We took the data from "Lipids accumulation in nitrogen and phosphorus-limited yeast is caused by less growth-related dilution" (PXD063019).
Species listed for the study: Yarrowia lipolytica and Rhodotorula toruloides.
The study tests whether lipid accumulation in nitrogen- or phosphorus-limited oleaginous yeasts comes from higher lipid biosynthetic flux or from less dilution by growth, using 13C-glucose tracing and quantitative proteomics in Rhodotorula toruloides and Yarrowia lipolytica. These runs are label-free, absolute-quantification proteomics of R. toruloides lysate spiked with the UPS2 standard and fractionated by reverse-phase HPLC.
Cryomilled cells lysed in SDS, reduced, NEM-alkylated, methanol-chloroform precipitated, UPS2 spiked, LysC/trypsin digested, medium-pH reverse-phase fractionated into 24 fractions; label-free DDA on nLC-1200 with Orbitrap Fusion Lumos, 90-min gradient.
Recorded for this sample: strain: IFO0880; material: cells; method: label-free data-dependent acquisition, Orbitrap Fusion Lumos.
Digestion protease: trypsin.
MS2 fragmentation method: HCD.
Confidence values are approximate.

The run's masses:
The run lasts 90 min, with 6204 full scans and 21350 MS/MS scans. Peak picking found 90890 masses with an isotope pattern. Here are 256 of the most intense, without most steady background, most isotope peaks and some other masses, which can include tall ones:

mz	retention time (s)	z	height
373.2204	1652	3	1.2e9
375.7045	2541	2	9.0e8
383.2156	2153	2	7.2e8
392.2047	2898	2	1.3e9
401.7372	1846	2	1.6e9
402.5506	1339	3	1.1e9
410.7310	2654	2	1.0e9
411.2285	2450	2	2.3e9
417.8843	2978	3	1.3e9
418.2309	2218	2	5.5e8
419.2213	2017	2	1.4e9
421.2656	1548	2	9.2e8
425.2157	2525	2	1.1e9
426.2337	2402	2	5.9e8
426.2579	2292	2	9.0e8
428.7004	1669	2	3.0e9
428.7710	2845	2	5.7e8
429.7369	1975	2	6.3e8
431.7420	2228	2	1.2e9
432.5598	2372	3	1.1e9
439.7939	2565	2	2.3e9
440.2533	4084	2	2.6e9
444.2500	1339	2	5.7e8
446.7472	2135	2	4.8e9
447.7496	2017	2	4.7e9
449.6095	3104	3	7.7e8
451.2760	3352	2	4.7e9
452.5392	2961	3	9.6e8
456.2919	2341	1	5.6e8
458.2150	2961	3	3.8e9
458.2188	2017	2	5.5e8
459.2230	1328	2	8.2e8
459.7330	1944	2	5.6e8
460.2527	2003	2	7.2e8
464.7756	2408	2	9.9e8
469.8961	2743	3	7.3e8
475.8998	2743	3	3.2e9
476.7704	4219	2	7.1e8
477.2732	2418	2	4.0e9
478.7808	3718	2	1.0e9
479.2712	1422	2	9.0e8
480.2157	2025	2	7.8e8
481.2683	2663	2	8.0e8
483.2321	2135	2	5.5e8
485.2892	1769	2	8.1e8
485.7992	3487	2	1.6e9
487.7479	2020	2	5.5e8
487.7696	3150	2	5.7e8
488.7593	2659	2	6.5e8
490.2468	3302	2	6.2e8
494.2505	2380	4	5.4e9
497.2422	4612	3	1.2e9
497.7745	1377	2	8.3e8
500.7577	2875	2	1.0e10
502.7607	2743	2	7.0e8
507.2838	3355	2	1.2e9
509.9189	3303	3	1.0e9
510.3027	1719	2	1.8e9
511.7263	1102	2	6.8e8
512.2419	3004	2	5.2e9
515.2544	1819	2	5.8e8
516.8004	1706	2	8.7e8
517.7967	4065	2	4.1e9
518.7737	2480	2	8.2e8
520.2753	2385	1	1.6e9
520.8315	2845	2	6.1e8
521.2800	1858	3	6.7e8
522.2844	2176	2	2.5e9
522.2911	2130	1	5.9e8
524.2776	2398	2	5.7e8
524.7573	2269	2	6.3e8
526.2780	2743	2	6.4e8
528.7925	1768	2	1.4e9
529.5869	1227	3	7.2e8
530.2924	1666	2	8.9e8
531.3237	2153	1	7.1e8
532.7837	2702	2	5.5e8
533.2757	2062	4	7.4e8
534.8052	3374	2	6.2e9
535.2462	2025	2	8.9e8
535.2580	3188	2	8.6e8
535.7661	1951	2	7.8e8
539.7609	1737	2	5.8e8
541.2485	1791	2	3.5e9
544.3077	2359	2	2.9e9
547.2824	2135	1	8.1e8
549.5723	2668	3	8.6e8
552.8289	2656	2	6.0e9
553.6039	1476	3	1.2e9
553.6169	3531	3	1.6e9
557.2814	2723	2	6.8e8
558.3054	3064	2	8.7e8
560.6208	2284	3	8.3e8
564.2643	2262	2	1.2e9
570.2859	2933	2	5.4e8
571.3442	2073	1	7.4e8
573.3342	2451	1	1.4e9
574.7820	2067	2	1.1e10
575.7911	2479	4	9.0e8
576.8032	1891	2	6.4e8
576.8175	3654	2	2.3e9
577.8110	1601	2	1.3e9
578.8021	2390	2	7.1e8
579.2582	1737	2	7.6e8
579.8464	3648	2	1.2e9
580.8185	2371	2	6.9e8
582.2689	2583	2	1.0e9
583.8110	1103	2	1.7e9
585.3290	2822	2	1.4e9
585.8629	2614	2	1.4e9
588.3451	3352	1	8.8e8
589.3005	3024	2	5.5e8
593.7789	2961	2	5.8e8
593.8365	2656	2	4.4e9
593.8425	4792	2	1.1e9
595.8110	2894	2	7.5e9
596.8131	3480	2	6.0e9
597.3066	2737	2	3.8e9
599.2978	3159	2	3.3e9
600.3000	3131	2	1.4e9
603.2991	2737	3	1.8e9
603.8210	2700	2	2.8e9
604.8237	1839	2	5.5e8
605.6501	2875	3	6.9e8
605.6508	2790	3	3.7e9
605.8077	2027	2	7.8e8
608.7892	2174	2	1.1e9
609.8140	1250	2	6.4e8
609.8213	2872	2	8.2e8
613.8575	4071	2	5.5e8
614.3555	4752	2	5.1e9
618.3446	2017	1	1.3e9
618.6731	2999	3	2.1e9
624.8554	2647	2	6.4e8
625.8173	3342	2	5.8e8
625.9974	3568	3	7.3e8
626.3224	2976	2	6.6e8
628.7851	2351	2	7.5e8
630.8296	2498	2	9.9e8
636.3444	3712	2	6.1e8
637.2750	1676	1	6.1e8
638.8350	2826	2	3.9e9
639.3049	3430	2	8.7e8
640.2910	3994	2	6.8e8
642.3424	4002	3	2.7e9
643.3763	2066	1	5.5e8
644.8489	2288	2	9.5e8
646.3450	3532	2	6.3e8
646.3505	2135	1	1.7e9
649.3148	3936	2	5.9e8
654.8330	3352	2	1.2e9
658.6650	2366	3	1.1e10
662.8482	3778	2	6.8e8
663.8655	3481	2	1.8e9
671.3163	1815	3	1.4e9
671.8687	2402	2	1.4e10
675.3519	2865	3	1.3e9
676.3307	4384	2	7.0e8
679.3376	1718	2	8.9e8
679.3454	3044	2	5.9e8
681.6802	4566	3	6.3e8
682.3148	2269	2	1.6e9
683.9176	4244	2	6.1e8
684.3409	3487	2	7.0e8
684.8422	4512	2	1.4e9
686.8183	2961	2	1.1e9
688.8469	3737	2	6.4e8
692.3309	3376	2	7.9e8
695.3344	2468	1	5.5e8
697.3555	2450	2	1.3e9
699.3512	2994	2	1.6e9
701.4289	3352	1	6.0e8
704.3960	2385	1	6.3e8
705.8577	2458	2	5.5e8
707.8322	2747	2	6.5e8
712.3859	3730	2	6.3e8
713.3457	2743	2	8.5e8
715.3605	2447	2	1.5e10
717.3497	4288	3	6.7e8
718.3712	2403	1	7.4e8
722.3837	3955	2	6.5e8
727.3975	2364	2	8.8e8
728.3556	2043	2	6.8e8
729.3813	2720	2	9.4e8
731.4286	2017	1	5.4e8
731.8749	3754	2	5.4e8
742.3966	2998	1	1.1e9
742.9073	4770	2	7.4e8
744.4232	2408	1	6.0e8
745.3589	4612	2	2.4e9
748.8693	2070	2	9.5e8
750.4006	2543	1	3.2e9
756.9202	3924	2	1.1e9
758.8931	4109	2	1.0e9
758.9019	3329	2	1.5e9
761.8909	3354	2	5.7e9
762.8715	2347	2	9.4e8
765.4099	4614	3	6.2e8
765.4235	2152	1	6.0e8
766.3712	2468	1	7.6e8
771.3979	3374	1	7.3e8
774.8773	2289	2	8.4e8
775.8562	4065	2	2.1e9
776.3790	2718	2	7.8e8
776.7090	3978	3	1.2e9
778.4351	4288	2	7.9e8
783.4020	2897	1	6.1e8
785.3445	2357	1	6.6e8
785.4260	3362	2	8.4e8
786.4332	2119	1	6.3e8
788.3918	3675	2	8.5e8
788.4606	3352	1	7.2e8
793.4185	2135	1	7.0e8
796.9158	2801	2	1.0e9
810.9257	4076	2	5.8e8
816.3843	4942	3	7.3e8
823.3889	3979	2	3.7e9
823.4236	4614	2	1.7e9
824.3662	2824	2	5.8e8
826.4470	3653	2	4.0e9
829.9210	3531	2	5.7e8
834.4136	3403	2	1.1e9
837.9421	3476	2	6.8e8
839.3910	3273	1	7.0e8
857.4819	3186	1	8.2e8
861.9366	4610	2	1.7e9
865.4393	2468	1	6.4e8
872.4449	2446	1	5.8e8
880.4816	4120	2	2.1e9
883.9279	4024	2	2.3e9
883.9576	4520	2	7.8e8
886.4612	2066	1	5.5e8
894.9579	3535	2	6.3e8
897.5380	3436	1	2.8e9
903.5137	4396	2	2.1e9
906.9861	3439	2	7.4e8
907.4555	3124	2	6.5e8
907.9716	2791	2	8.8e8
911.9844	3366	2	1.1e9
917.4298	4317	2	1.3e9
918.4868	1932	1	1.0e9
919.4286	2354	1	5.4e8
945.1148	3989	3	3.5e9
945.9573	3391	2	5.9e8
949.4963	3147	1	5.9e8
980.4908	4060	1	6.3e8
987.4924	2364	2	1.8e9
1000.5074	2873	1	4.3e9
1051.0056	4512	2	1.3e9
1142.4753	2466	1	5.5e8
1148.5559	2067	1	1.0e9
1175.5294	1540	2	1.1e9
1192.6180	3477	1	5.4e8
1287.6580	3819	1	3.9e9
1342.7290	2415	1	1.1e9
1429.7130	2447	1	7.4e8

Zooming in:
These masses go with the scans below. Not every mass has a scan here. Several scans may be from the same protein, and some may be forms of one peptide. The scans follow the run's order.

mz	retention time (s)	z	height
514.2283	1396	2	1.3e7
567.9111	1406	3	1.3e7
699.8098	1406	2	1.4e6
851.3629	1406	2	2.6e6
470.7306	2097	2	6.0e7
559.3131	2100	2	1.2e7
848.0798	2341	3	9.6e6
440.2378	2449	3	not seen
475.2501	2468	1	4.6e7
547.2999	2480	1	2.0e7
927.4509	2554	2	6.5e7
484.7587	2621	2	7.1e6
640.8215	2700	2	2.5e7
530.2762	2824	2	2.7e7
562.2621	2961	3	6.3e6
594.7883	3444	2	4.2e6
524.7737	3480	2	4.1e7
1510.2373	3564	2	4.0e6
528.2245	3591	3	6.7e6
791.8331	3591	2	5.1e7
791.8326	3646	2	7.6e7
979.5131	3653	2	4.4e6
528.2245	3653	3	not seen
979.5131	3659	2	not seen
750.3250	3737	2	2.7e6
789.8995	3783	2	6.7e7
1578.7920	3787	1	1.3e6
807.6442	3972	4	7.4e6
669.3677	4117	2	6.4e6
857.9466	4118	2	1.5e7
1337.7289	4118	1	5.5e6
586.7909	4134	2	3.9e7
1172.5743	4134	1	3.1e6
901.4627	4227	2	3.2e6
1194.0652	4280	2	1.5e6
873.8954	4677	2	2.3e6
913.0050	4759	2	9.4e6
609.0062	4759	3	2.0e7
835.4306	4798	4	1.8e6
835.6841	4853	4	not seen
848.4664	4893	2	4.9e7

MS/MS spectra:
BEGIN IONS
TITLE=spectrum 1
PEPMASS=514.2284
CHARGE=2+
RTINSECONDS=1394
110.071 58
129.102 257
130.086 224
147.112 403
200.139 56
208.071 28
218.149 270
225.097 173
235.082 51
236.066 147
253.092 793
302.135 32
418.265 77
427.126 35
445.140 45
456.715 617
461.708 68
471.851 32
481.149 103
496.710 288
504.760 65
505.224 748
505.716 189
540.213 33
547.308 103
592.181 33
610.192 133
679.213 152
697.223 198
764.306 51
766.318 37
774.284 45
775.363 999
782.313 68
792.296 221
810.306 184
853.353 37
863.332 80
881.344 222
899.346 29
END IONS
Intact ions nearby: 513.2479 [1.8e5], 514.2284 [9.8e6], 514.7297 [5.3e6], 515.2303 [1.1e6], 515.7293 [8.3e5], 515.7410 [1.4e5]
Fragment ions:
110.071 immonium H
129.102 y1-H2O
130.086 y1-NH3
147.112 y1
200.139 y2-H2O
218.149 y2
225.097 a2
235.082 b2-H2O
253.092 b2
418.265 y4
427.126 int(C[+125.0477]ES-H2O)
445.140 int(C[+125.0477]ES)
456.715 y7 2+
481.149 b3
505.224 prec-H2O 2+
505.716 prec-NH3 2+
547.308 y5
592.181 b4-H2O
610.192 b4
679.213 b5-H2O
697.223 b5
775.363 y6
782.313 a6
792.296 b6-H2O
810.306 b6
853.353 a7
863.332 b7-H2O
881.344 b7
Proposed peptide: DHC[+125.0477]ESLAK (prob. 0.99)

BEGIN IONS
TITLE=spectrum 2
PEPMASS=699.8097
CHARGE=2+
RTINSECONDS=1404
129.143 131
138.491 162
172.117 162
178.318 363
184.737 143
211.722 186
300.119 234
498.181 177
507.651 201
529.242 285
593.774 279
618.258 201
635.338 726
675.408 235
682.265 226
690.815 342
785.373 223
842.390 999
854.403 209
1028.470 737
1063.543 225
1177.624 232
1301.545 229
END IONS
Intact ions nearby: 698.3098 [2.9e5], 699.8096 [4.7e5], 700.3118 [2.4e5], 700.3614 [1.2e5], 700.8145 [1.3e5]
Fragment ions:
300.119 b3
593.774 y12 2+
690.815 prec-H2O 2+
785.373 y8
842.390 y9
1028.470 y10
Proposed peptide: PDSAWGGSGNSHAR (prob. 0.90)

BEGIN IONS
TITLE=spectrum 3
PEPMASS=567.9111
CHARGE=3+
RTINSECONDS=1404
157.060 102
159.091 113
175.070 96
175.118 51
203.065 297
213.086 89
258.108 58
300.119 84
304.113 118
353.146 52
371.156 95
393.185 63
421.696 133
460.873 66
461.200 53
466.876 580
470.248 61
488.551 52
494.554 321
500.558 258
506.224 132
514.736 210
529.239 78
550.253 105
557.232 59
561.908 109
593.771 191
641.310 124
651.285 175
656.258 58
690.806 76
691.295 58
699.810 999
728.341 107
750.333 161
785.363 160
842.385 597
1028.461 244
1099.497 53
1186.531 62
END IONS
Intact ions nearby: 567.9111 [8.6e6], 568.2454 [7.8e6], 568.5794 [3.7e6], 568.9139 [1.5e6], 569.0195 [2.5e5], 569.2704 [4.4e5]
Relative to scan 2, this peptide measures about 303.11 Da heavier. The two peak together, so the shorter may have broken off the longer in the ion source. Recurring here: that scan's y8, y9, y10 and y12 2+.
Fragment ions:
159.091 immonium W
175.070 a2
175.118 y1
203.065 b2
213.086 int(PD)
300.119 int(PDS)
304.113 b3
371.156 int(PDSA)
393.185 y8 2+
421.696 y9 2+
466.876 y14 3+
470.248 y4
500.558 y15 3+
506.224 y10-NH3 2+
514.736 y10 2+
550.253 y11 2+
557.232 int(PDSAW)
561.908 prec-H2O 3+
593.771 y12 2+
641.310 y6
651.285 y13 2+
690.806 y14-H2O 2+
691.295 y14-NH3 2+
699.810 y14 2+
728.341 y7
750.333 y15 2+
785.363 y8
842.385 y9
1028.461 y10
1099.497 y11
1186.531 y12
Proposed peptide: SDTPDSAWGGSGNSHAR (prob. 0.99)

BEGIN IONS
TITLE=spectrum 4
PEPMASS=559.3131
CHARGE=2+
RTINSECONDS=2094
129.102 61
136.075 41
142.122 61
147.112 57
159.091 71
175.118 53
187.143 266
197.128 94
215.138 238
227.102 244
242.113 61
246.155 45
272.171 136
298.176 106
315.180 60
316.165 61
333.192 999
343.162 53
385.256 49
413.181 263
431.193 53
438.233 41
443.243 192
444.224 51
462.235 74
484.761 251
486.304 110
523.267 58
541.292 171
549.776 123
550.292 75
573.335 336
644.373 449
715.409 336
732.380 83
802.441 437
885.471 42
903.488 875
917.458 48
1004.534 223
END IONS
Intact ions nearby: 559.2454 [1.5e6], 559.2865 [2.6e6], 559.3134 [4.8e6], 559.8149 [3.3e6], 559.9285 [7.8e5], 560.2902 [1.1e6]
Fragment ions:
175.118 y1
187.143 a2
197.128 b2-H2O
215.138 b2
272.171 y2
298.176 b3-H2O
385.256 y3
443.243 y9-H2O 2+
486.304 y4
573.335 y5
644.373 y6
715.409 y7
802.441 y8
885.471 y9-H2O
903.488 y9
1004.534 y10
Proposed peptide: ITTSAASTLPR (prob. 0.99)

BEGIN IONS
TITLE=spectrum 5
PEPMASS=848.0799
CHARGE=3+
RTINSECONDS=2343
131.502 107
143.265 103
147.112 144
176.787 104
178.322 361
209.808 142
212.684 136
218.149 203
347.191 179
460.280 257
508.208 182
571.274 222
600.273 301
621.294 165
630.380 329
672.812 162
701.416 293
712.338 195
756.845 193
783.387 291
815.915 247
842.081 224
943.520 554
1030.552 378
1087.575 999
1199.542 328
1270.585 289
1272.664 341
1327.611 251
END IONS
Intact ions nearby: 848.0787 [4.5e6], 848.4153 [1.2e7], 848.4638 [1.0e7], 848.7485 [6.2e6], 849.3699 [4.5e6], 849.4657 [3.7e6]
Fragment ions:
147.112 y1
218.149 y2
347.191 y3
460.280 y4
600.273 b13 2+
630.380 y6
701.416 y7
712.338 b6
756.845 b17 2+
783.387 b7
842.081 prec-H2O 3+
943.520 y10
1030.552 y11
1087.575 y12
1199.542 b13
1270.585 b14
1272.664 y14
1327.611 b15
Proposed peptide: TMQTHLASGTGGGAGQGSGGQAGLIEAK (prob. 0.99)

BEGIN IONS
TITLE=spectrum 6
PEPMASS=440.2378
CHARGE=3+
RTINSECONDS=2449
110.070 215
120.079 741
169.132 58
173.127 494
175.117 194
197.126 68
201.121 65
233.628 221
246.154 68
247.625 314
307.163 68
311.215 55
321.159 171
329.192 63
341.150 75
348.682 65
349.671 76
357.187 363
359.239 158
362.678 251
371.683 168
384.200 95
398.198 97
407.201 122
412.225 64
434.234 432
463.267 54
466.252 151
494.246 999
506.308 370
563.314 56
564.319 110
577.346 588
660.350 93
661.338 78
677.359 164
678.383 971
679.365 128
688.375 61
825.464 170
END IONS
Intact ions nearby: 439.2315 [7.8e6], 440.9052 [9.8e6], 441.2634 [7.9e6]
Fragment ions:
110.070 immonium H
120.079 immonium F
175.117 y1
246.154 y2
247.625 b4 2+
321.159 b5 2+
329.192 a3
357.187 b3
359.239 y3
362.678 b6-H2O 2+
371.683 b6 2+
398.198 b7-H2O 2+
407.201 b7 2+
434.234 prec-H2O 3+
466.252 a4
494.246 b4
506.308 y4
577.346 y5
678.383 y6
825.464 y7
Proposed peptide: RAEHFTAFLAR (prob. 0.99)

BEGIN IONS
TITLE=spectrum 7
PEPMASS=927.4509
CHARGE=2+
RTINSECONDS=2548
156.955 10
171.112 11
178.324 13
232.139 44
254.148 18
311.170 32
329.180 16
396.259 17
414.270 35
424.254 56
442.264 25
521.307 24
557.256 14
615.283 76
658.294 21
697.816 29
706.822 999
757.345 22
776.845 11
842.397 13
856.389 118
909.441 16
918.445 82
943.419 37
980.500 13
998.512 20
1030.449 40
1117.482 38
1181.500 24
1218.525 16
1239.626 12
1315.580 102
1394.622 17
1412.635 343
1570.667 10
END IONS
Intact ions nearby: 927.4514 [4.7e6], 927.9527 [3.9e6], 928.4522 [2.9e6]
Fragment ions:
171.112 b2
232.139 y2
329.180 int(GLGT)
414.270 a5
424.254 b5-H2O
442.264 b5
521.307 b6-H2O
557.256 int(PPTSSS)
615.283 y6
658.294 y14 2+
697.816 y15-H2O 2+
706.822 y15 2+
757.345 y16 2+
776.845 y17-H2O 2+
842.397 y18 2+
856.389 y9
918.445 prec-H2O 2+
943.419 y10
980.500 b11-H2O
998.512 b11
1030.449 y11
1117.482 y12
1218.525 y13
1239.626 b14
1315.580 y14
1394.622 y15-H2O
1412.635 y15
Proposed peptide: LGLGTPPTSSSPGSPGNDGR (prob. 0.99)

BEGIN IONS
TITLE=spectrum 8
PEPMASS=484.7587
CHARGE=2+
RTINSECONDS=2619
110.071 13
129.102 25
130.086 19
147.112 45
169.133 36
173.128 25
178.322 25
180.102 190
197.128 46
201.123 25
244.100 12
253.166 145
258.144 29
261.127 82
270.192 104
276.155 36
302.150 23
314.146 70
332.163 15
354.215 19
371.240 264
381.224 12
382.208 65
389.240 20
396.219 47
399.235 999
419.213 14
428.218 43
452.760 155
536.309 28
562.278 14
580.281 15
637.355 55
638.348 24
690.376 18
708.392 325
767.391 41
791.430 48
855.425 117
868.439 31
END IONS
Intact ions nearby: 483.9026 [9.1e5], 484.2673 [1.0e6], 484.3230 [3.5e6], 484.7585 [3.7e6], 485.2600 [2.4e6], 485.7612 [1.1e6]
Fragment ions:
129.102 y1-H2O
130.086 y1-NH3
147.112 y1
197.128 b2-CH4SO
258.144 y2-H2O
261.127 b2
276.155 y2
332.163 b3
389.240 y3
396.219 y7-CH4SO 2+
419.213 y7-H2O 2+
428.218 y7 2+
452.760 prec-CH4SO 2+
536.309 y4
580.281 b5
637.355 y5
690.376 y6-H2O
708.392 y6
791.430 y7-CH4SO
855.425 y7
Proposed peptide: LM[+15.9949]ATFIEK (prob. 0.99)

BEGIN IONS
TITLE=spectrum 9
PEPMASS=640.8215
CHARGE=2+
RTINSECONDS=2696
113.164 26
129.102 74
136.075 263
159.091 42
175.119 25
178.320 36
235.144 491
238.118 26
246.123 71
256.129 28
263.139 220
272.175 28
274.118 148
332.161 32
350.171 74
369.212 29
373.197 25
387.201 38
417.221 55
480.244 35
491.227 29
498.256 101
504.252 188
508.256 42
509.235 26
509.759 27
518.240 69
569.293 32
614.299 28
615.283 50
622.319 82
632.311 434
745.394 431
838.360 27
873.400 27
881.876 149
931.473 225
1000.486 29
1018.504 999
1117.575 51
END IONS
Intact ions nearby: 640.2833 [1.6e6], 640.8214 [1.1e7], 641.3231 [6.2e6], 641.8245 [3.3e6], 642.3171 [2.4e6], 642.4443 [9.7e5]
Fragment ions:
136.075 immonium Y
159.091 immonium W
175.119 y1
235.144 a2
246.123 int(SW-CO)
263.139 b2
274.118 int(SW)
332.161 b3-H2O
350.171 b3
373.197 y7 2+
387.201 int(SWI)
417.221 y4
504.252 y5
509.759 y9 2+
518.240 b4-H2O
614.299 y6-H2O
615.283 y6-NH3
632.311 y6
745.394 y7
931.473 y8
1000.486 y9-H2O
1018.504 y9
1117.575 y10
Proposed peptide: YVSWIQSGGQR (prob. 0.99)

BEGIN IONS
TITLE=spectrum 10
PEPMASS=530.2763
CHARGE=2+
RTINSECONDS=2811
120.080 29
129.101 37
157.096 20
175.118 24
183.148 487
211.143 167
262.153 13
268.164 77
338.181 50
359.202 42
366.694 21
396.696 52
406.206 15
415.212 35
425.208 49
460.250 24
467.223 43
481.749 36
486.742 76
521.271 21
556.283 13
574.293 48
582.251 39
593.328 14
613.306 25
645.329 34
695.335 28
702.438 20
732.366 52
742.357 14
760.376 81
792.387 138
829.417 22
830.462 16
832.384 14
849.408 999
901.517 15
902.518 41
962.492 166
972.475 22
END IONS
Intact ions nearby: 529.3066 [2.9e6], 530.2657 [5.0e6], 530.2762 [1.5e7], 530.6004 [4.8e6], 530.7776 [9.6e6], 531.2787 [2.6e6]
Fragment ions:
175.118 y1
183.148 a2
211.143 b2
268.164 b3
338.181 y2
396.696 y6 2+
425.208 y7 2+
467.223 y3
481.749 y8 2+
521.271 prec-H2O 2+
582.251 y4
593.328 b6
695.335 y5
792.387 y6
832.384 y7-NH3
849.408 y7
962.492 y8
Proposed peptide: PIGPLDEYR (prob. 0.99)

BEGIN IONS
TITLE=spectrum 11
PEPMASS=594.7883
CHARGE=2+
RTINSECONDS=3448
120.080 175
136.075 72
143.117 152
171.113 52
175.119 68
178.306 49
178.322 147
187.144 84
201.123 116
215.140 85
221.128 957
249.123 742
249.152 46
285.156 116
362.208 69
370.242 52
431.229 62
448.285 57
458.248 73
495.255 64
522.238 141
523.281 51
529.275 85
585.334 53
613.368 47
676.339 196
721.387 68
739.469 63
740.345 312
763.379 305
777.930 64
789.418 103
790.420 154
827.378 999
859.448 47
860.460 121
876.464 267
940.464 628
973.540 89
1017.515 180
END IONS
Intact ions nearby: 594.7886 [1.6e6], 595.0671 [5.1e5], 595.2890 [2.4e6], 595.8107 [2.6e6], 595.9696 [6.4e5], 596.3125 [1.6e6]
Fragment ions:
120.080 immonium F
175.119 y1
201.123 int(IS)
221.128 a2
249.123 b2
362.208 b3
431.229 b4-H2O
522.238 y4
529.275 y5-CH4SO
740.345 y6
763.379 y7-CH4SO
827.378 y7
876.464 y8-CH4SO
940.464 y8
Proposed peptide: TFISFAAM[+15.9949]ER (prob. 0.99)

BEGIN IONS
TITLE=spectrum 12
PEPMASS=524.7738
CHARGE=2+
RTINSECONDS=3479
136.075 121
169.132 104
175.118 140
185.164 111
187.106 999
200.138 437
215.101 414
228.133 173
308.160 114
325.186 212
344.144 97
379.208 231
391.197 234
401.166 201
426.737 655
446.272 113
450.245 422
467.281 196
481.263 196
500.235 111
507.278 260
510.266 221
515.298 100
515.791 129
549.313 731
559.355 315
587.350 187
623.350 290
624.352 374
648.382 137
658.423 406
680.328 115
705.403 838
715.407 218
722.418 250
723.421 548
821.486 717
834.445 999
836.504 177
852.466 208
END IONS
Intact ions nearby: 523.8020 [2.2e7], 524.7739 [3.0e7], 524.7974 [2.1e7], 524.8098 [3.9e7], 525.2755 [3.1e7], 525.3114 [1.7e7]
Fragment ions:
175.118 y1
187.106 a2
215.101 b2
344.144 b3
379.208 y3
401.166 b4
450.245 y4
500.235 b5
549.313 y5
648.382 y6
705.403 y7
834.445 y8
Proposed peptide: DVEGVVAGFR (prob. 0.99)
Probable second peptide in the scan: NLYVIAVTR (2+), giving b2 228.133, b3 391.197, y4 446.272, y5 559.355, y6 658.423, y7 821.486

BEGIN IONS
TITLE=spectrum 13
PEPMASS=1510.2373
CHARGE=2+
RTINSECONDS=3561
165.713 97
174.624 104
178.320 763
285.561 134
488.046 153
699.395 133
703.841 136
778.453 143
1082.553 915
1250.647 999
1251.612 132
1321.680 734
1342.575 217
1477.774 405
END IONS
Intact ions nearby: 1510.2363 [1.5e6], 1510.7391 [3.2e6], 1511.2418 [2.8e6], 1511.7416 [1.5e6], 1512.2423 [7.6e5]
Fragment ions:
1082.553 y10
1250.647 y12
1251.612 y26-H2O 2+
1321.680 y13
1342.575 b13
1477.774 y15
Proposed peptide: IEQEGPSSEWAGASIGVAPAPGTQQQQAPK (prob. 0.60)

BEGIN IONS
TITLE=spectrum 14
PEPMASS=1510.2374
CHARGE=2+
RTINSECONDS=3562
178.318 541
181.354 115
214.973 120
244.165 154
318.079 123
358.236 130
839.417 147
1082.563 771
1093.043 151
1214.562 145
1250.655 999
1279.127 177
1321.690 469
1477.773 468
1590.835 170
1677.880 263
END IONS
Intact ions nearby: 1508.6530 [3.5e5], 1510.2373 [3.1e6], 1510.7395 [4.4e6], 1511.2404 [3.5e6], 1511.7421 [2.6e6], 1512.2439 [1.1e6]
Fragment ions:
244.165 y2
1082.563 y10
1250.655 y12
1321.690 y13
1477.773 y15
1590.835 y16
1677.880 y17
Proposed peptide: IEQEGPSSEWAGASIGVAPAPGTQQQQAPK (prob. 0.60)

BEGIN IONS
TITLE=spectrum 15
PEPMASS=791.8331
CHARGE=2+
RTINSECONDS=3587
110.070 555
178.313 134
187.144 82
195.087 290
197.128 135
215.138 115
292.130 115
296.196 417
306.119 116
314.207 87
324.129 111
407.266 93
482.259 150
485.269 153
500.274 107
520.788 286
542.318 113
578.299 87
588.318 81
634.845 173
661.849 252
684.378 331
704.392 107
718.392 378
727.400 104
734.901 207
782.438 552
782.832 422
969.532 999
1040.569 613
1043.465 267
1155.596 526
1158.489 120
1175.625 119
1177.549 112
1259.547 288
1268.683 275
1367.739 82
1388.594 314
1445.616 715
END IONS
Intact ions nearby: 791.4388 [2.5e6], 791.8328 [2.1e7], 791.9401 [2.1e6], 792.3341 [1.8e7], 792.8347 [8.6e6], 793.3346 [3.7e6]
Fragment ions:
110.070 immonium H
195.087 b2
306.119 b3-H2O
324.129 b3
782.832 prec-H2O 2+
1043.465 y7
1158.489 y8
1259.547 y9
1388.594 y10
1445.616 y11
Proposed peptide: HGETDC[+125.0477]LEC[+125.0477]IGR (prob. 0.90)

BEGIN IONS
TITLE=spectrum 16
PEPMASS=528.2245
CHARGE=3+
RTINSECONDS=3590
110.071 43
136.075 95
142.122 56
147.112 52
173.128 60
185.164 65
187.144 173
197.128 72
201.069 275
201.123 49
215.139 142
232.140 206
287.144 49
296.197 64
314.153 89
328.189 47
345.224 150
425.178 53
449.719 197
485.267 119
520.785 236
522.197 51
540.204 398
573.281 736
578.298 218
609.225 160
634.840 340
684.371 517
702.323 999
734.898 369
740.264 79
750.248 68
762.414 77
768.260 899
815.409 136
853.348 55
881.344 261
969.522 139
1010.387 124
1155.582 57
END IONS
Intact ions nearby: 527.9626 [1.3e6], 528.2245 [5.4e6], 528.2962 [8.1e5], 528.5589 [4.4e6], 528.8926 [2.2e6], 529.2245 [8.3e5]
Fragment ions:
110.071 immonium H
232.140 y2
287.144 y4 2+
345.224 y3
425.178 b4
522.197 b5-H2O
540.204 b5
573.281 y4
702.323 y5
740.264 a6
750.248 b6-H2O
768.260 b6
815.409 y6
853.348 a7
881.344 b7
1010.387 b8
Proposed peptide: HGETDC[+125.0477]LEC[+125.0477]IGR (prob. 0.99)

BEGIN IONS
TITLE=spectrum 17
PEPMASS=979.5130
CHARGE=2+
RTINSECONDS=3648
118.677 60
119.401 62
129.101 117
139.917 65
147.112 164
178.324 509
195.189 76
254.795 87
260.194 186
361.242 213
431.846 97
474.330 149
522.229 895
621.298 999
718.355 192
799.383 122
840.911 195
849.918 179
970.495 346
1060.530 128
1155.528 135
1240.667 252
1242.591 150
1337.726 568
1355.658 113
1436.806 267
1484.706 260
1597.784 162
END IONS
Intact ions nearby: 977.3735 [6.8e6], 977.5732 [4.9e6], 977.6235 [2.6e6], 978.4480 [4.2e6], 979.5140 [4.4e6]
Fragment ions:
129.101 y1-H2O
147.112 y1
260.194 y2
361.242 y3
474.330 y4
522.229 b4
621.298 b5
718.355 b6
799.383 b15 2+
840.911 b16-H2O 2+
849.918 b16 2+
970.495 prec-H2O 2+
1155.528 b11
1240.667 y12
1242.591 b12
1337.726 y13
1355.658 b13
1436.806 y14
1484.706 b14
1597.784 b15
Proposed peptide: RSYDVPPPGGESLELTLK (prob. 0.99)

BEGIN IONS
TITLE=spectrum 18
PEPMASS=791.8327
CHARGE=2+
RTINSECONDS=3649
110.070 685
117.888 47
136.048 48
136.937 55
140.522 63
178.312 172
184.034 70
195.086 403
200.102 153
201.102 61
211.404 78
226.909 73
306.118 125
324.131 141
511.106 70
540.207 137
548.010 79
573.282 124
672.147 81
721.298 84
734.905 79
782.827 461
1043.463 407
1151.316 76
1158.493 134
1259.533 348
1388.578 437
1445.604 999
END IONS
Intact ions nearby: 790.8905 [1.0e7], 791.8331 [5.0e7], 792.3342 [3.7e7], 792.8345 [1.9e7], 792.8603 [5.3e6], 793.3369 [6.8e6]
Same precursor as scan 15. Shared peaks include scan 15's b2, b3, y7, y8, y9, y10 and y11.
Fragment ions:
110.070 immonium H
195.086 b2
306.118 b3-H2O
324.131 b3
540.207 b5
573.282 y4
782.827 prec-H2O 2+
1043.463 y7
1158.493 y8
1259.533 y9
1388.578 y10
1445.604 y11
Proposed peptide: HGETDC[+125.0477]LEC[+125.0477]IGR (prob. 0.99)

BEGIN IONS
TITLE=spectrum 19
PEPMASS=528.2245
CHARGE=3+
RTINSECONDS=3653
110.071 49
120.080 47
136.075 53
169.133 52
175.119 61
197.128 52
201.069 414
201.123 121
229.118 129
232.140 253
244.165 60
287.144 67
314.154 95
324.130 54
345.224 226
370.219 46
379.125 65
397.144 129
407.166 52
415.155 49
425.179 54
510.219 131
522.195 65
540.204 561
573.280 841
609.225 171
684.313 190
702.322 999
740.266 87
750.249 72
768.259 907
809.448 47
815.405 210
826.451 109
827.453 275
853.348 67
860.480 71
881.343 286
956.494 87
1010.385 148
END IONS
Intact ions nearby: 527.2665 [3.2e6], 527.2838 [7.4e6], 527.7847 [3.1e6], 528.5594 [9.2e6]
The same precursor as scan 16. Recurring here: scan 16's b7, b8, y2, y3, y4, y4 2+, y5 and y6.
Fragment ions:
110.071 immonium H
175.119 y1
232.140 y2
287.144 y4 2+
324.130 b3
345.224 y3
407.166 b4-H2O
425.179 b4
522.195 b5-H2O
540.204 b5
573.280 y4
684.313 y5-H2O
702.322 y5
740.266 a6
750.249 b6-H2O
768.259 b6
815.405 y6
853.348 a7
881.343 b7
1010.385 b8
Proposed peptide: HGETDC[+125.0477]LEC[+125.0477]IGR (prob. 0.99)

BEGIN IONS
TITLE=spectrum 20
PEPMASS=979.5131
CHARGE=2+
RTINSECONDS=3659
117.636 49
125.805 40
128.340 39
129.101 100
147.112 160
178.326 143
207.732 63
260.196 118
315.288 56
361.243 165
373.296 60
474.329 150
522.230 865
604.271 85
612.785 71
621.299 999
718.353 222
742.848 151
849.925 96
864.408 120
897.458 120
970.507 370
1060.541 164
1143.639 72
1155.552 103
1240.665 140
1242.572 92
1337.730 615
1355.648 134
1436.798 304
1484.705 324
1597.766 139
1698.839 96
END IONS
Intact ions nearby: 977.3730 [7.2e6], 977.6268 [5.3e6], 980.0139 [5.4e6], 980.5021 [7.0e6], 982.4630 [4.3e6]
The same precursor as scan 17 and at about the same time. Recurring here: that scan's b16 2+, y1, y2, y3, y4, y12, y13 and y14.
Fragment ions:
129.101 y1-H2O
147.112 y1
260.196 y2
361.243 y3
474.329 y4
522.230 b4
604.271 b5-NH3
612.785 b12-H2O 2+
621.299 b5
718.353 b6
742.848 b14 2+
849.925 b16 2+
897.458 b17-H2O 2+
970.507 prec-H2O 2+
1143.639 y11
1155.552 b11
1240.665 y12
1242.572 b12
1337.730 y13
1355.648 b13
1436.798 y14
1484.705 b14
1597.766 b15
1698.839 b16
Proposed peptide: RSYDVPPPGGESLELTLK (prob. 0.99)

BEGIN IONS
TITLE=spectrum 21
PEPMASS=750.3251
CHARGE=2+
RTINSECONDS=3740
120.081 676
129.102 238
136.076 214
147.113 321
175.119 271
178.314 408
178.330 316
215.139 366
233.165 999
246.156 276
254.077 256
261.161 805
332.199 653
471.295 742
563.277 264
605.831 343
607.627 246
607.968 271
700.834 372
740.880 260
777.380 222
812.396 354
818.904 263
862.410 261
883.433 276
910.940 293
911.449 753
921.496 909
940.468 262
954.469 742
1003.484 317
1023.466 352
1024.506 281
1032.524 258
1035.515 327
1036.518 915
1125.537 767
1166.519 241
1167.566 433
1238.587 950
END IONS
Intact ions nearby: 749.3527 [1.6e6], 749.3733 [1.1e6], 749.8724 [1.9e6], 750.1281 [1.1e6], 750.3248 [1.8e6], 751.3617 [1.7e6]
Fragment ions: -
Proposed peptide: none found

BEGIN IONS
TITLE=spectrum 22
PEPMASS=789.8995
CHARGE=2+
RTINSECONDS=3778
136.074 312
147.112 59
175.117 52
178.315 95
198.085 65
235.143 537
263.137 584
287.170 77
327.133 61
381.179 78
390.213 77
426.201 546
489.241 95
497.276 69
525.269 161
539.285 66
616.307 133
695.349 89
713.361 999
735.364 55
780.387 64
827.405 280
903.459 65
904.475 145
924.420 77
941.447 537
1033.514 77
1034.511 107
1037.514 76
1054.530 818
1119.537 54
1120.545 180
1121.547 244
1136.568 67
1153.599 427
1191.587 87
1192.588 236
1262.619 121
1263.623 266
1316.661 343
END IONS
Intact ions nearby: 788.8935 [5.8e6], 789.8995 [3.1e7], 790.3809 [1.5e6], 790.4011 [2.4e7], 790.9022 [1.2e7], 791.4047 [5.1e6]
Fragment ions:
136.074 immonium Y
147.112 y1
235.143 a2
263.137 b2
327.133 int(YY)
381.179 int(PPEG)
390.213 y3
426.201 b3
497.276 a4
525.269 b4
539.285 int(YYVL)
616.307 y5
695.349 y6-H2O
713.361 y6
735.364 b6-NH3
827.405 y7
924.420 y8-NH3
941.447 y8
1054.530 y9
1136.568 y10-NH3
1153.599 y10
1316.661 y11
Proposed peptide: VYYVLNNPPEGWK (prob. 0.99)

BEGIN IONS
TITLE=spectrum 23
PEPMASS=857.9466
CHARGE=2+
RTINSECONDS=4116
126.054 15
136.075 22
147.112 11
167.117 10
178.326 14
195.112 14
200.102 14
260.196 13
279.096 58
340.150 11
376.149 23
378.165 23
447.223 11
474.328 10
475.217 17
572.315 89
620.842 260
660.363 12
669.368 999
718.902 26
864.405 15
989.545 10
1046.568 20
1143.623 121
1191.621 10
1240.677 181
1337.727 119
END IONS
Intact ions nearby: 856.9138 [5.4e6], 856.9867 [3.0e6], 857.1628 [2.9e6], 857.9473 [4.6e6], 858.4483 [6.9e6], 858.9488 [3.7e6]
Against scan 17, the neutral mass is about 243.13 Da lighter. Recurring here: that scan's y1, y2, y4, y12 and y13. Shifted by that mass: scan 17's b4 to 279.096 (b2 here), b5 to 378.165 (b3 here), b6 to 475.217 (b4 here).
Fragment ions:
136.075 immonium Y
147.112 y1
167.117 int(PP-CO)
195.112 int(PP)
260.196 y2
279.096 b2
378.165 b3
447.223 a4
474.328 y4
475.217 b4
572.315 y11 2+
620.842 y12 2+
660.363 y13-H2O 2+
669.368 y13 2+
718.902 y14 2+
989.545 y9
1046.568 y10
1143.623 y11
1240.677 y12
1337.727 y13
Proposed peptide: YDVPPPGGESLELTLK (prob. 0.99)

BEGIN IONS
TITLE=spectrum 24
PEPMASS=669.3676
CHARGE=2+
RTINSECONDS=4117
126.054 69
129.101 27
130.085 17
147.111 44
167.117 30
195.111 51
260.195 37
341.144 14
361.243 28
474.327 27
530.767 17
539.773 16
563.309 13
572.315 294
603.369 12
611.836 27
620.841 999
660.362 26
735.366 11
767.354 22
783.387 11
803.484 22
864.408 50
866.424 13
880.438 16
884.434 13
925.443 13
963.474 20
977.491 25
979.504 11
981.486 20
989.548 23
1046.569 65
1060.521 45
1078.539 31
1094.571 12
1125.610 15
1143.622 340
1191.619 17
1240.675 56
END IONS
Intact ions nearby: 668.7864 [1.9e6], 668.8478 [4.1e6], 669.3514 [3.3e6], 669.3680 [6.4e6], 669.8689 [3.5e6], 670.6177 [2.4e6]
Relative to scan 23, the neutral mass is about 377.16 Da lighter. The two peak together, so the shorter may have broken off the longer in the ion source. Recurring here: that scan's y2, y4, y9, y10, y11, y11 2+, y12 and y12 2+.
Fragment ions:
129.101 y1-H2O
130.085 y1-NH3
147.111 y1
167.117 a2
195.111 b2
260.195 y2
341.144 int(PGGE)
361.243 y3
474.327 y4
563.309 y11-H2O 2+
572.315 y11 2+
603.369 y5
611.836 y12-H2O 2+
620.841 y12 2+
660.362 prec-H2O 2+
735.366 b8
803.484 y7
864.408 b9
977.491 b10
989.548 y9
1046.569 y10
1060.521 b11-H2O
1078.539 b11
1125.610 y11-H2O
1143.622 y11
1191.619 b12
1240.675 y12
Proposed peptide: PPPGGESLELTLK (prob. 0.99)

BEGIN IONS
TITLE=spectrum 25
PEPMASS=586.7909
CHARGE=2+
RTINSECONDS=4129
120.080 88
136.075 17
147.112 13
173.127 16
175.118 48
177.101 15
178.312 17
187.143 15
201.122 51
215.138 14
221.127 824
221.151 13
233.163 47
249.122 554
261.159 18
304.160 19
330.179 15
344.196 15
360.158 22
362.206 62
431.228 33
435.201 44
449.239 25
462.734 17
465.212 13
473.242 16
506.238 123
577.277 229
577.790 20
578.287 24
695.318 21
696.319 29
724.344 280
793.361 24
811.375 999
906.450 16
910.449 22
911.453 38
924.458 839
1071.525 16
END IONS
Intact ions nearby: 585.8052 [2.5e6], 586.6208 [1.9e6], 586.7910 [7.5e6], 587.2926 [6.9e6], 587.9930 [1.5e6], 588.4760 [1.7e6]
Compared with scan 11, this peptide measures about 15.99 Da lighter. The peaks in common include that scan's b2, b3 and y1. Shifted by that mass: scan 11's y4 to 506.238, y6 to 724.344, y7 to 811.375, y8 to 924.458.
Fragment ions:
120.080 immonium F
173.127 int(IS-CO)
175.118 y1
201.122 int(IS)
221.127 a2
233.163 int(FI-CO)
249.122 b2
261.159 int(FI)
304.160 y2
344.196 b3-H2O
362.206 b3
431.228 b4-H2O
435.201 y3
449.239 b4
462.734 y8 2+
506.238 y4
577.277 y5
577.790 prec-H2O 2+
578.287 prec-H2O 2+ 13C
724.344 y6
793.361 y7-H2O
811.375 y7
906.450 y8-H2O
924.458 y8
1071.525 y9
Proposed peptide: TFISFAAMER (prob. 0.99)

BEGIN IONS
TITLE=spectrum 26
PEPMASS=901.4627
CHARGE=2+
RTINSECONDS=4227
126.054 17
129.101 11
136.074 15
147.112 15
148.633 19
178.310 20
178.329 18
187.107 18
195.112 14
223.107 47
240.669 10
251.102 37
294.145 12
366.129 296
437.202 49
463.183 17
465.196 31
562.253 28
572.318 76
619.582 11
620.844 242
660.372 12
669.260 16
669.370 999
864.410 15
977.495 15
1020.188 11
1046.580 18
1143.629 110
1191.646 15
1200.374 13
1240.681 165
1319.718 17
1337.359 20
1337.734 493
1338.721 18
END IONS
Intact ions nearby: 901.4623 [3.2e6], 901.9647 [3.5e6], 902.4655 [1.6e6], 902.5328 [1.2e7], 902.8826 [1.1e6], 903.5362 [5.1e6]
Against scan 23, the neutral mass is about 87.03 Da heavier. The peaks in common include that scan's y1, y10, y11, y11 2+, y12, y12 2+, y13 and y13 2+. Shifted by that mass: scan 23's b2 to 366.129 (b3 here), b3 to 465.196 (b4 here), b4 to 562.253 (b5 here).
Fragment ions:
129.101 y1-H2O
136.074 immonium Y
147.112 y1
195.112 int(PP)
223.107 a2
251.102 b2
366.129 b3
437.202 a4
465.196 b4
562.253 b5
572.318 y11 2+
620.844 y12 2+
660.372 y13-H2O 2+
669.370 y13 2+
1046.580 y10
1143.629 y11
1240.681 y12
1319.718 y13-H2O
1337.734 y13
Proposed peptide: SYDVPPPGGESLELTLK (prob. 0.90)

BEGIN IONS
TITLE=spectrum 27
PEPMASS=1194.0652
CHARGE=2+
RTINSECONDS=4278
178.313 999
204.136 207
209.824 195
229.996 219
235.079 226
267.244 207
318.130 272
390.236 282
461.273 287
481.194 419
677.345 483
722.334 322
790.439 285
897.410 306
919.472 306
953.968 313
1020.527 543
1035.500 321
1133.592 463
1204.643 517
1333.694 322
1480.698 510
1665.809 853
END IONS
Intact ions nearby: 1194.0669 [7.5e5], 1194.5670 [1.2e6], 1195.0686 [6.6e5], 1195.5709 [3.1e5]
Fragment ions:
204.136 y2
318.130 b3
390.236 y4
461.273 y5
481.194 b4
677.345 y7
722.334 b6
790.439 y8
919.472 y9
953.968 y18 2+
1020.527 y10
1035.500 y19 2+
1133.592 y11
1204.643 y12
1333.694 y13
1480.698 y14
1665.809 y16
Proposed peptide: TSEYLQGQM[+15.9949]EALTELSEASVGK (prob. 0.99)

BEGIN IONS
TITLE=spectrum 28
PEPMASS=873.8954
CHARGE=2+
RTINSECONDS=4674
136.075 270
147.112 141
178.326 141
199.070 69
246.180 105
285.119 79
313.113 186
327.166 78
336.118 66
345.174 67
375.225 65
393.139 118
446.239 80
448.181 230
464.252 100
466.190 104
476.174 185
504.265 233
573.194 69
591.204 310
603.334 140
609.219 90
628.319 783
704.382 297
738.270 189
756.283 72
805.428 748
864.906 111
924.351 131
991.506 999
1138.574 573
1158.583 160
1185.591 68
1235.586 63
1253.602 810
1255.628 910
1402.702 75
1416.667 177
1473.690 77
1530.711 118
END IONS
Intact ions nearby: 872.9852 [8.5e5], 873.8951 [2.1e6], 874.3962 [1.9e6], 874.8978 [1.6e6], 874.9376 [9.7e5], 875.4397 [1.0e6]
Fragment ions:
136.075 immonium Y
147.112 y1
199.070 b2-H2O
246.180 y2
313.113 b4-H2O
336.118 int(GYD)
375.225 y3
393.139 int(GGYD)
476.174 b5-H2O
504.265 y4
591.204 b6-H2O
603.334 y5
609.219 b6
704.382 y6
738.270 b7-H2O
756.283 b7
805.428 y7
924.351 b8-H2O
991.506 y8
1138.574 y9
1235.586 y10-H2O
1253.602 y10
1416.667 y11
1473.690 y12
1530.711 y13
Proposed peptide: ESGGYDFWTTVEEVK (prob. 0.99)
Probable second peptide in the scan: GSSLFPPIDTNTSWPK (2+), giving b4 345.174, y10 1158.583, y11 1255.628, y12 1402.702

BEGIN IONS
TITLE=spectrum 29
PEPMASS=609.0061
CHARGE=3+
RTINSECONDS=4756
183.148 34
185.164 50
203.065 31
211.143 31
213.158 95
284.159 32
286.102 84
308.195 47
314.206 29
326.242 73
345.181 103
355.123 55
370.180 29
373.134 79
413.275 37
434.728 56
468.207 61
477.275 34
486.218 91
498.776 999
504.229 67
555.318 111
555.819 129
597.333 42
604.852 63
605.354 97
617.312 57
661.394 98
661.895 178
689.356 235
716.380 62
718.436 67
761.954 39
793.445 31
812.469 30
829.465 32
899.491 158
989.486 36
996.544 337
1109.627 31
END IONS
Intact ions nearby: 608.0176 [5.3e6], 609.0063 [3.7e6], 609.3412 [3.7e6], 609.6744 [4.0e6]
Fragment ions:
183.148 int(LP-CO)
185.164 int(IV-CO)
203.065 b2
211.143 int(LP)
213.158 int(IV)
286.102 b3-H2O
308.195 int(LPP)
314.206 int(SLI)
326.242 int(LIV)
345.181 y6 2+
373.134 b4-H2O
413.275 int(SLIV)
477.275 y4
486.218 b5-H2O
498.776 y9 2+
504.229 b5
555.318 y10 2+
555.819 y10 2+ 13C
604.852 y11 2+
617.312 b6
661.394 y12 2+
689.356 y6
716.380 b7
829.465 b8
899.491 y8
996.544 y9
1109.627 y10
Proposed peptide: N[+0.9840]STSLIVLPPLPDSSRK (prob. 0.95)

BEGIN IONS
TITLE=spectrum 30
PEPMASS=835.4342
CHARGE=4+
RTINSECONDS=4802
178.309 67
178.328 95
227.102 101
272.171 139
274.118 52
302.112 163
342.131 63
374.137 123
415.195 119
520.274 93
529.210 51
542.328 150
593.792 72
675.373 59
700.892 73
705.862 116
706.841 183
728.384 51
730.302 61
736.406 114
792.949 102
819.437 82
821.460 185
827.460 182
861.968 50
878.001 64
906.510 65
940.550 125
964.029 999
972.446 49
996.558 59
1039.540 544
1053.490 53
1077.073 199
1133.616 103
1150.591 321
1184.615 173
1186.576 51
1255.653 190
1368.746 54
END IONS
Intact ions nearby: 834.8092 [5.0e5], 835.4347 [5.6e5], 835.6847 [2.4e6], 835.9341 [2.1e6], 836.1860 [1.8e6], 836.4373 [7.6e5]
Fragment ions:
227.102 int(PE)
272.171 y2
342.131 int(DPE)
374.137 int(PEM[+15.9949])
520.274 y9 2+
593.792 y10 2+
675.373 b20 3+
700.892 b13 2+
706.841 y12 2+
736.406 b14 2+
792.949 b15 2+
819.437 prec-CH4SO 4+
821.460 b16 2+
878.001 b17 2+
906.510 b18 2+
964.029 b19 2+
996.558 b9
1039.540 y9
1077.073 b21 2+
1133.616 b10
1150.591 b22 2+
1186.576 y10
Proposed peptide: SRPQIFAPVHPVAALGLGDPEM[+15.9949]PEDLALEPR (prob. 0.90)

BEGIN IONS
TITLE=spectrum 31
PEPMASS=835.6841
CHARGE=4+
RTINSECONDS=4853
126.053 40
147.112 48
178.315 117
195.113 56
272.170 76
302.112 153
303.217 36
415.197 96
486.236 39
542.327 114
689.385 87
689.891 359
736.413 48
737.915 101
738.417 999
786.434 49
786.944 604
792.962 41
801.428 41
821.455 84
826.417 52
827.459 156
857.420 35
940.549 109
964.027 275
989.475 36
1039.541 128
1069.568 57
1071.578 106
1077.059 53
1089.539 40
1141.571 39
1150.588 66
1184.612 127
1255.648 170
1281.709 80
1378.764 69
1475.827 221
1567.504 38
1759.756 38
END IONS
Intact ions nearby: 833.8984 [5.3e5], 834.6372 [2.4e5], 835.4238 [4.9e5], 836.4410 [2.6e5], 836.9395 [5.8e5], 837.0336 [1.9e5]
Fragment ions:
272.170 y2
736.413 b14 2+
792.962 b15 2+
821.455 b16 2+
964.027 b19 2+
1039.541 y9
1077.059 b21 2+
1141.571 b22-H2O 2+
1150.588 b22 2+
Proposed peptide: SRPQIFAPVHPVAALGLGDPEM[+15.9949]PEDLALEPR isolated at M+1 (prob. 0.60)

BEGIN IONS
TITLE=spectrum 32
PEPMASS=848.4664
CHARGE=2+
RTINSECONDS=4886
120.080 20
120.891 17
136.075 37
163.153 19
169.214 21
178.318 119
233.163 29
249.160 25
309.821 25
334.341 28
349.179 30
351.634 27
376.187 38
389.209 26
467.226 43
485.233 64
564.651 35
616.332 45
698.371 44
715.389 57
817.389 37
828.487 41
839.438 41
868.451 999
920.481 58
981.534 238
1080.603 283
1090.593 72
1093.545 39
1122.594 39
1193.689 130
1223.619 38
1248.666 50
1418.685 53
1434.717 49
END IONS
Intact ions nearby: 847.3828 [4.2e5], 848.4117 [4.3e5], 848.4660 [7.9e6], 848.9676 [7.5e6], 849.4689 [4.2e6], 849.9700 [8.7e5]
Fragment ions:
349.179 y3
485.233 b5-H2O
616.332 b6
698.371 b7-NH3
715.389 b7
828.487 b8
868.451 y8
981.534 y9
1080.603 y10
1193.689 y11
Proposed peptide: NSTSLIVLPPLPDSSR (prob. 0.90)

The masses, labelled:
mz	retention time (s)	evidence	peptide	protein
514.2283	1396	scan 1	DHC[+125.0477]ESLAK	DEAD/DEAH box helicase (A0A2T0AHZ2)
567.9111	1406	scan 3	SDTPDSAWGGSGNSHAR	non-specific serine/threonine protein kinase (A0A2S9ZXD3)
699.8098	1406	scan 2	PDSAWGGSGNSHAR	non-specific serine/threonine protein kinase (A0A2S9ZXD3)
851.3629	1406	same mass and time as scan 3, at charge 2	SDTPDSAWGGSGNSHAR	non-specific serine/threonine protein kinase (A0A2S9ZXD3)
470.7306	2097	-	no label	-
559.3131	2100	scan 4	ITTSAASTLPR	non-specific serine/threonine protein kinase (A0A2S9ZXD3)
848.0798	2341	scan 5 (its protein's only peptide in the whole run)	TMQTHLASGTGGGAGQGSGGQAGLIEAK	Uncharacterized protein (A0A2T0A6Q3) (rests on one peptide)
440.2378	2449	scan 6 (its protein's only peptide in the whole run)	RAEHFTAFLAR	DNA 5'-3' helicase (A0A2S9ZYR2) (rests on one peptide)
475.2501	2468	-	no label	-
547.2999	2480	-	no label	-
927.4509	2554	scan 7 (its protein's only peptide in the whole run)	LGLGTPPTSSSPGSPGNDGR	FGENESH: predicted gene_7.283 protein (A0A0K3CHE9) (rests on one peptide)
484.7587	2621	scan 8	LM[+15.9949]ATFIEK	Cytosine deaminase (A0A0K3CFL8)
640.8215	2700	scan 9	YVSWIQSGGQR	non-specific serine/threonine protein kinase (A0A2S9ZXD3)
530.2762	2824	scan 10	PIGPLDEYR	DEAD/DEAH box helicase (A0A2T0AHZ2)
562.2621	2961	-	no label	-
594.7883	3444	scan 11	TFISFAAM[+15.9949]ER	DEAD/DEAH box helicase (A0A2T0AHZ2)
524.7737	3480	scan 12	DVEGVVAGFR	Negative transcriptional regulator family protein (A0A0K3CL58)
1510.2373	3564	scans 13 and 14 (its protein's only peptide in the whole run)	IEQEGPSSEWAGASIGVAPAPGTQQQQAPK (uncertain)	BRCA1-associated protein (A0A2T0AJR7), if the peptide is right (rests on one peptide)
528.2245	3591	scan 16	HGETDC[+125.0477]LEC[+125.0477]IGR	Cytosine deaminase (A0A0K3CFL8)
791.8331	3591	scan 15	HGETDC[+125.0477]LEC[+125.0477]IGR	Cytosine deaminase (A0A0K3CFL8)
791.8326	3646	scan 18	HGETDC[+125.0477]LEC[+125.0477]IGR	Cytosine deaminase (A0A0K3CFL8)
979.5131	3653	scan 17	RSYDVPPPGGESLELTLK	Phosphoglycerate mutase (A0A0K3CRQ8)
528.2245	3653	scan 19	HGETDC[+125.0477]LEC[+125.0477]IGR	Cytosine deaminase (A0A0K3CFL8)
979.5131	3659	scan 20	RSYDVPPPGGESLELTLK	Phosphoglycerate mutase (A0A0K3CRQ8)
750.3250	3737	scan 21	no label	-
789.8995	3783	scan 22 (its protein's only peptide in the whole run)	VYYVLNNPPEGWK	NADH-cytochrome b5 reductase (A0A0K3CBS1) (rests on one peptide)
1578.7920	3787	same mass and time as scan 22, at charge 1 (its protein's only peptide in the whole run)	VYYVLNNPPEGWK	NADH-cytochrome b5 reductase (A0A0K3CBS1) (rests on one peptide)
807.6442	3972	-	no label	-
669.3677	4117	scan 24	PPPGGESLELTLK	Phosphoglycerate mutase (A0A0K3CRQ8)
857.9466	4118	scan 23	YDVPPPGGESLELTLK	Phosphoglycerate mutase (A0A0K3CRQ8)
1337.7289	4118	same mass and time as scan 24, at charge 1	PPPGGESLELTLK	Phosphoglycerate mutase (A0A0K3CRQ8)
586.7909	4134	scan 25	TFISFAAMER	DEAD/DEAH box helicase (A0A2T0AHZ2)
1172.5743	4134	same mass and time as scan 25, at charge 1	TFISFAAMER	DEAD/DEAH box helicase (A0A2T0AHZ2)
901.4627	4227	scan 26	SYDVPPPGGESLELTLK	Phosphoglycerate mutase (A0A0K3CRQ8)
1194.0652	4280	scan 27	TSEYLQGQM[+15.9949]EALTELSEASVGK	Negative transcriptional regulator family protein (A0A0K3CL58)
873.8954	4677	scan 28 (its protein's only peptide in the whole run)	ESGGYDFWTTVEEVK	RHTO0S02e12398g1_1 (A0A061AR84) (rests on one peptide)
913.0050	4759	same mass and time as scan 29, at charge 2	N[+0.9840]STSLIVLPPLPDSSRK	DEAD/DEAH box helicase (A0A2T0AHZ2)
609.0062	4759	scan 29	N[+0.9840]STSLIVLPPLPDSSRK	DEAD/DEAH box helicase (A0A2T0AHZ2)
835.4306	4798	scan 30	SRPQIFAPVHPVAALGLGDPEM[+15.9949]PEDLALEPR	DEAD/DEAH box helicase (A0A2T0AHZ2)
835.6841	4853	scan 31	SRPQIFAPVHPVAALGLGDPEM[+15.9949]PEDLALEPR isolated at M+1 (uncertain)	DEAD/DEAH box helicase (A0A2T0AHZ2), if the peptide is right
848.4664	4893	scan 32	NSTSLIVLPPLPDSSR	DEAD/DEAH box helicase (A0A2T0AHZ2)

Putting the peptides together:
- Scans 1, 10, 11, 25, 29, 30 and 32: 6 peptides of DEAD/DEAH box helicase (AAT19DRAFT_8680, A0A2T0AHZ2). These scans cover residues 1019-1028, 1197-1236, 1357-1364 and 1722-1738 of its 1970 residues. Scan 31 may belong here too.
- Scans 2, 3, 4 and 9: 4 peptides of non-specific serine/threonine protein kinase (AAT19DRAFT_11164, A0A2S9ZXD3). These scans cover residues 294-304, 519-535 and 772-782 of its 1108 residues.
- Scans 8, 15, 16, 18 and 19: 2 peptides of Cytosine deaminase (FGENESH: predicted gene_6.73, A0A0K3CFL8). These scans cover residues 70-81 and 144-151 of its 165 residues.
- Scans 12 and 27: 2 peptides of Negative transcriptional regulator family protein (FGENESH: predicted gene_9.397, A0A0K3CL58). These scans cover residues 148-169 and 216-225 of its 253 residues.
- Scans 17, 20, 23, 24 and 26: 4 peptides of Phosphoglycerate mutase (FGENESH: predicted gene_11.198, A0A0K3CRQ8). These scans cover residues 121-138 of its 214 residues.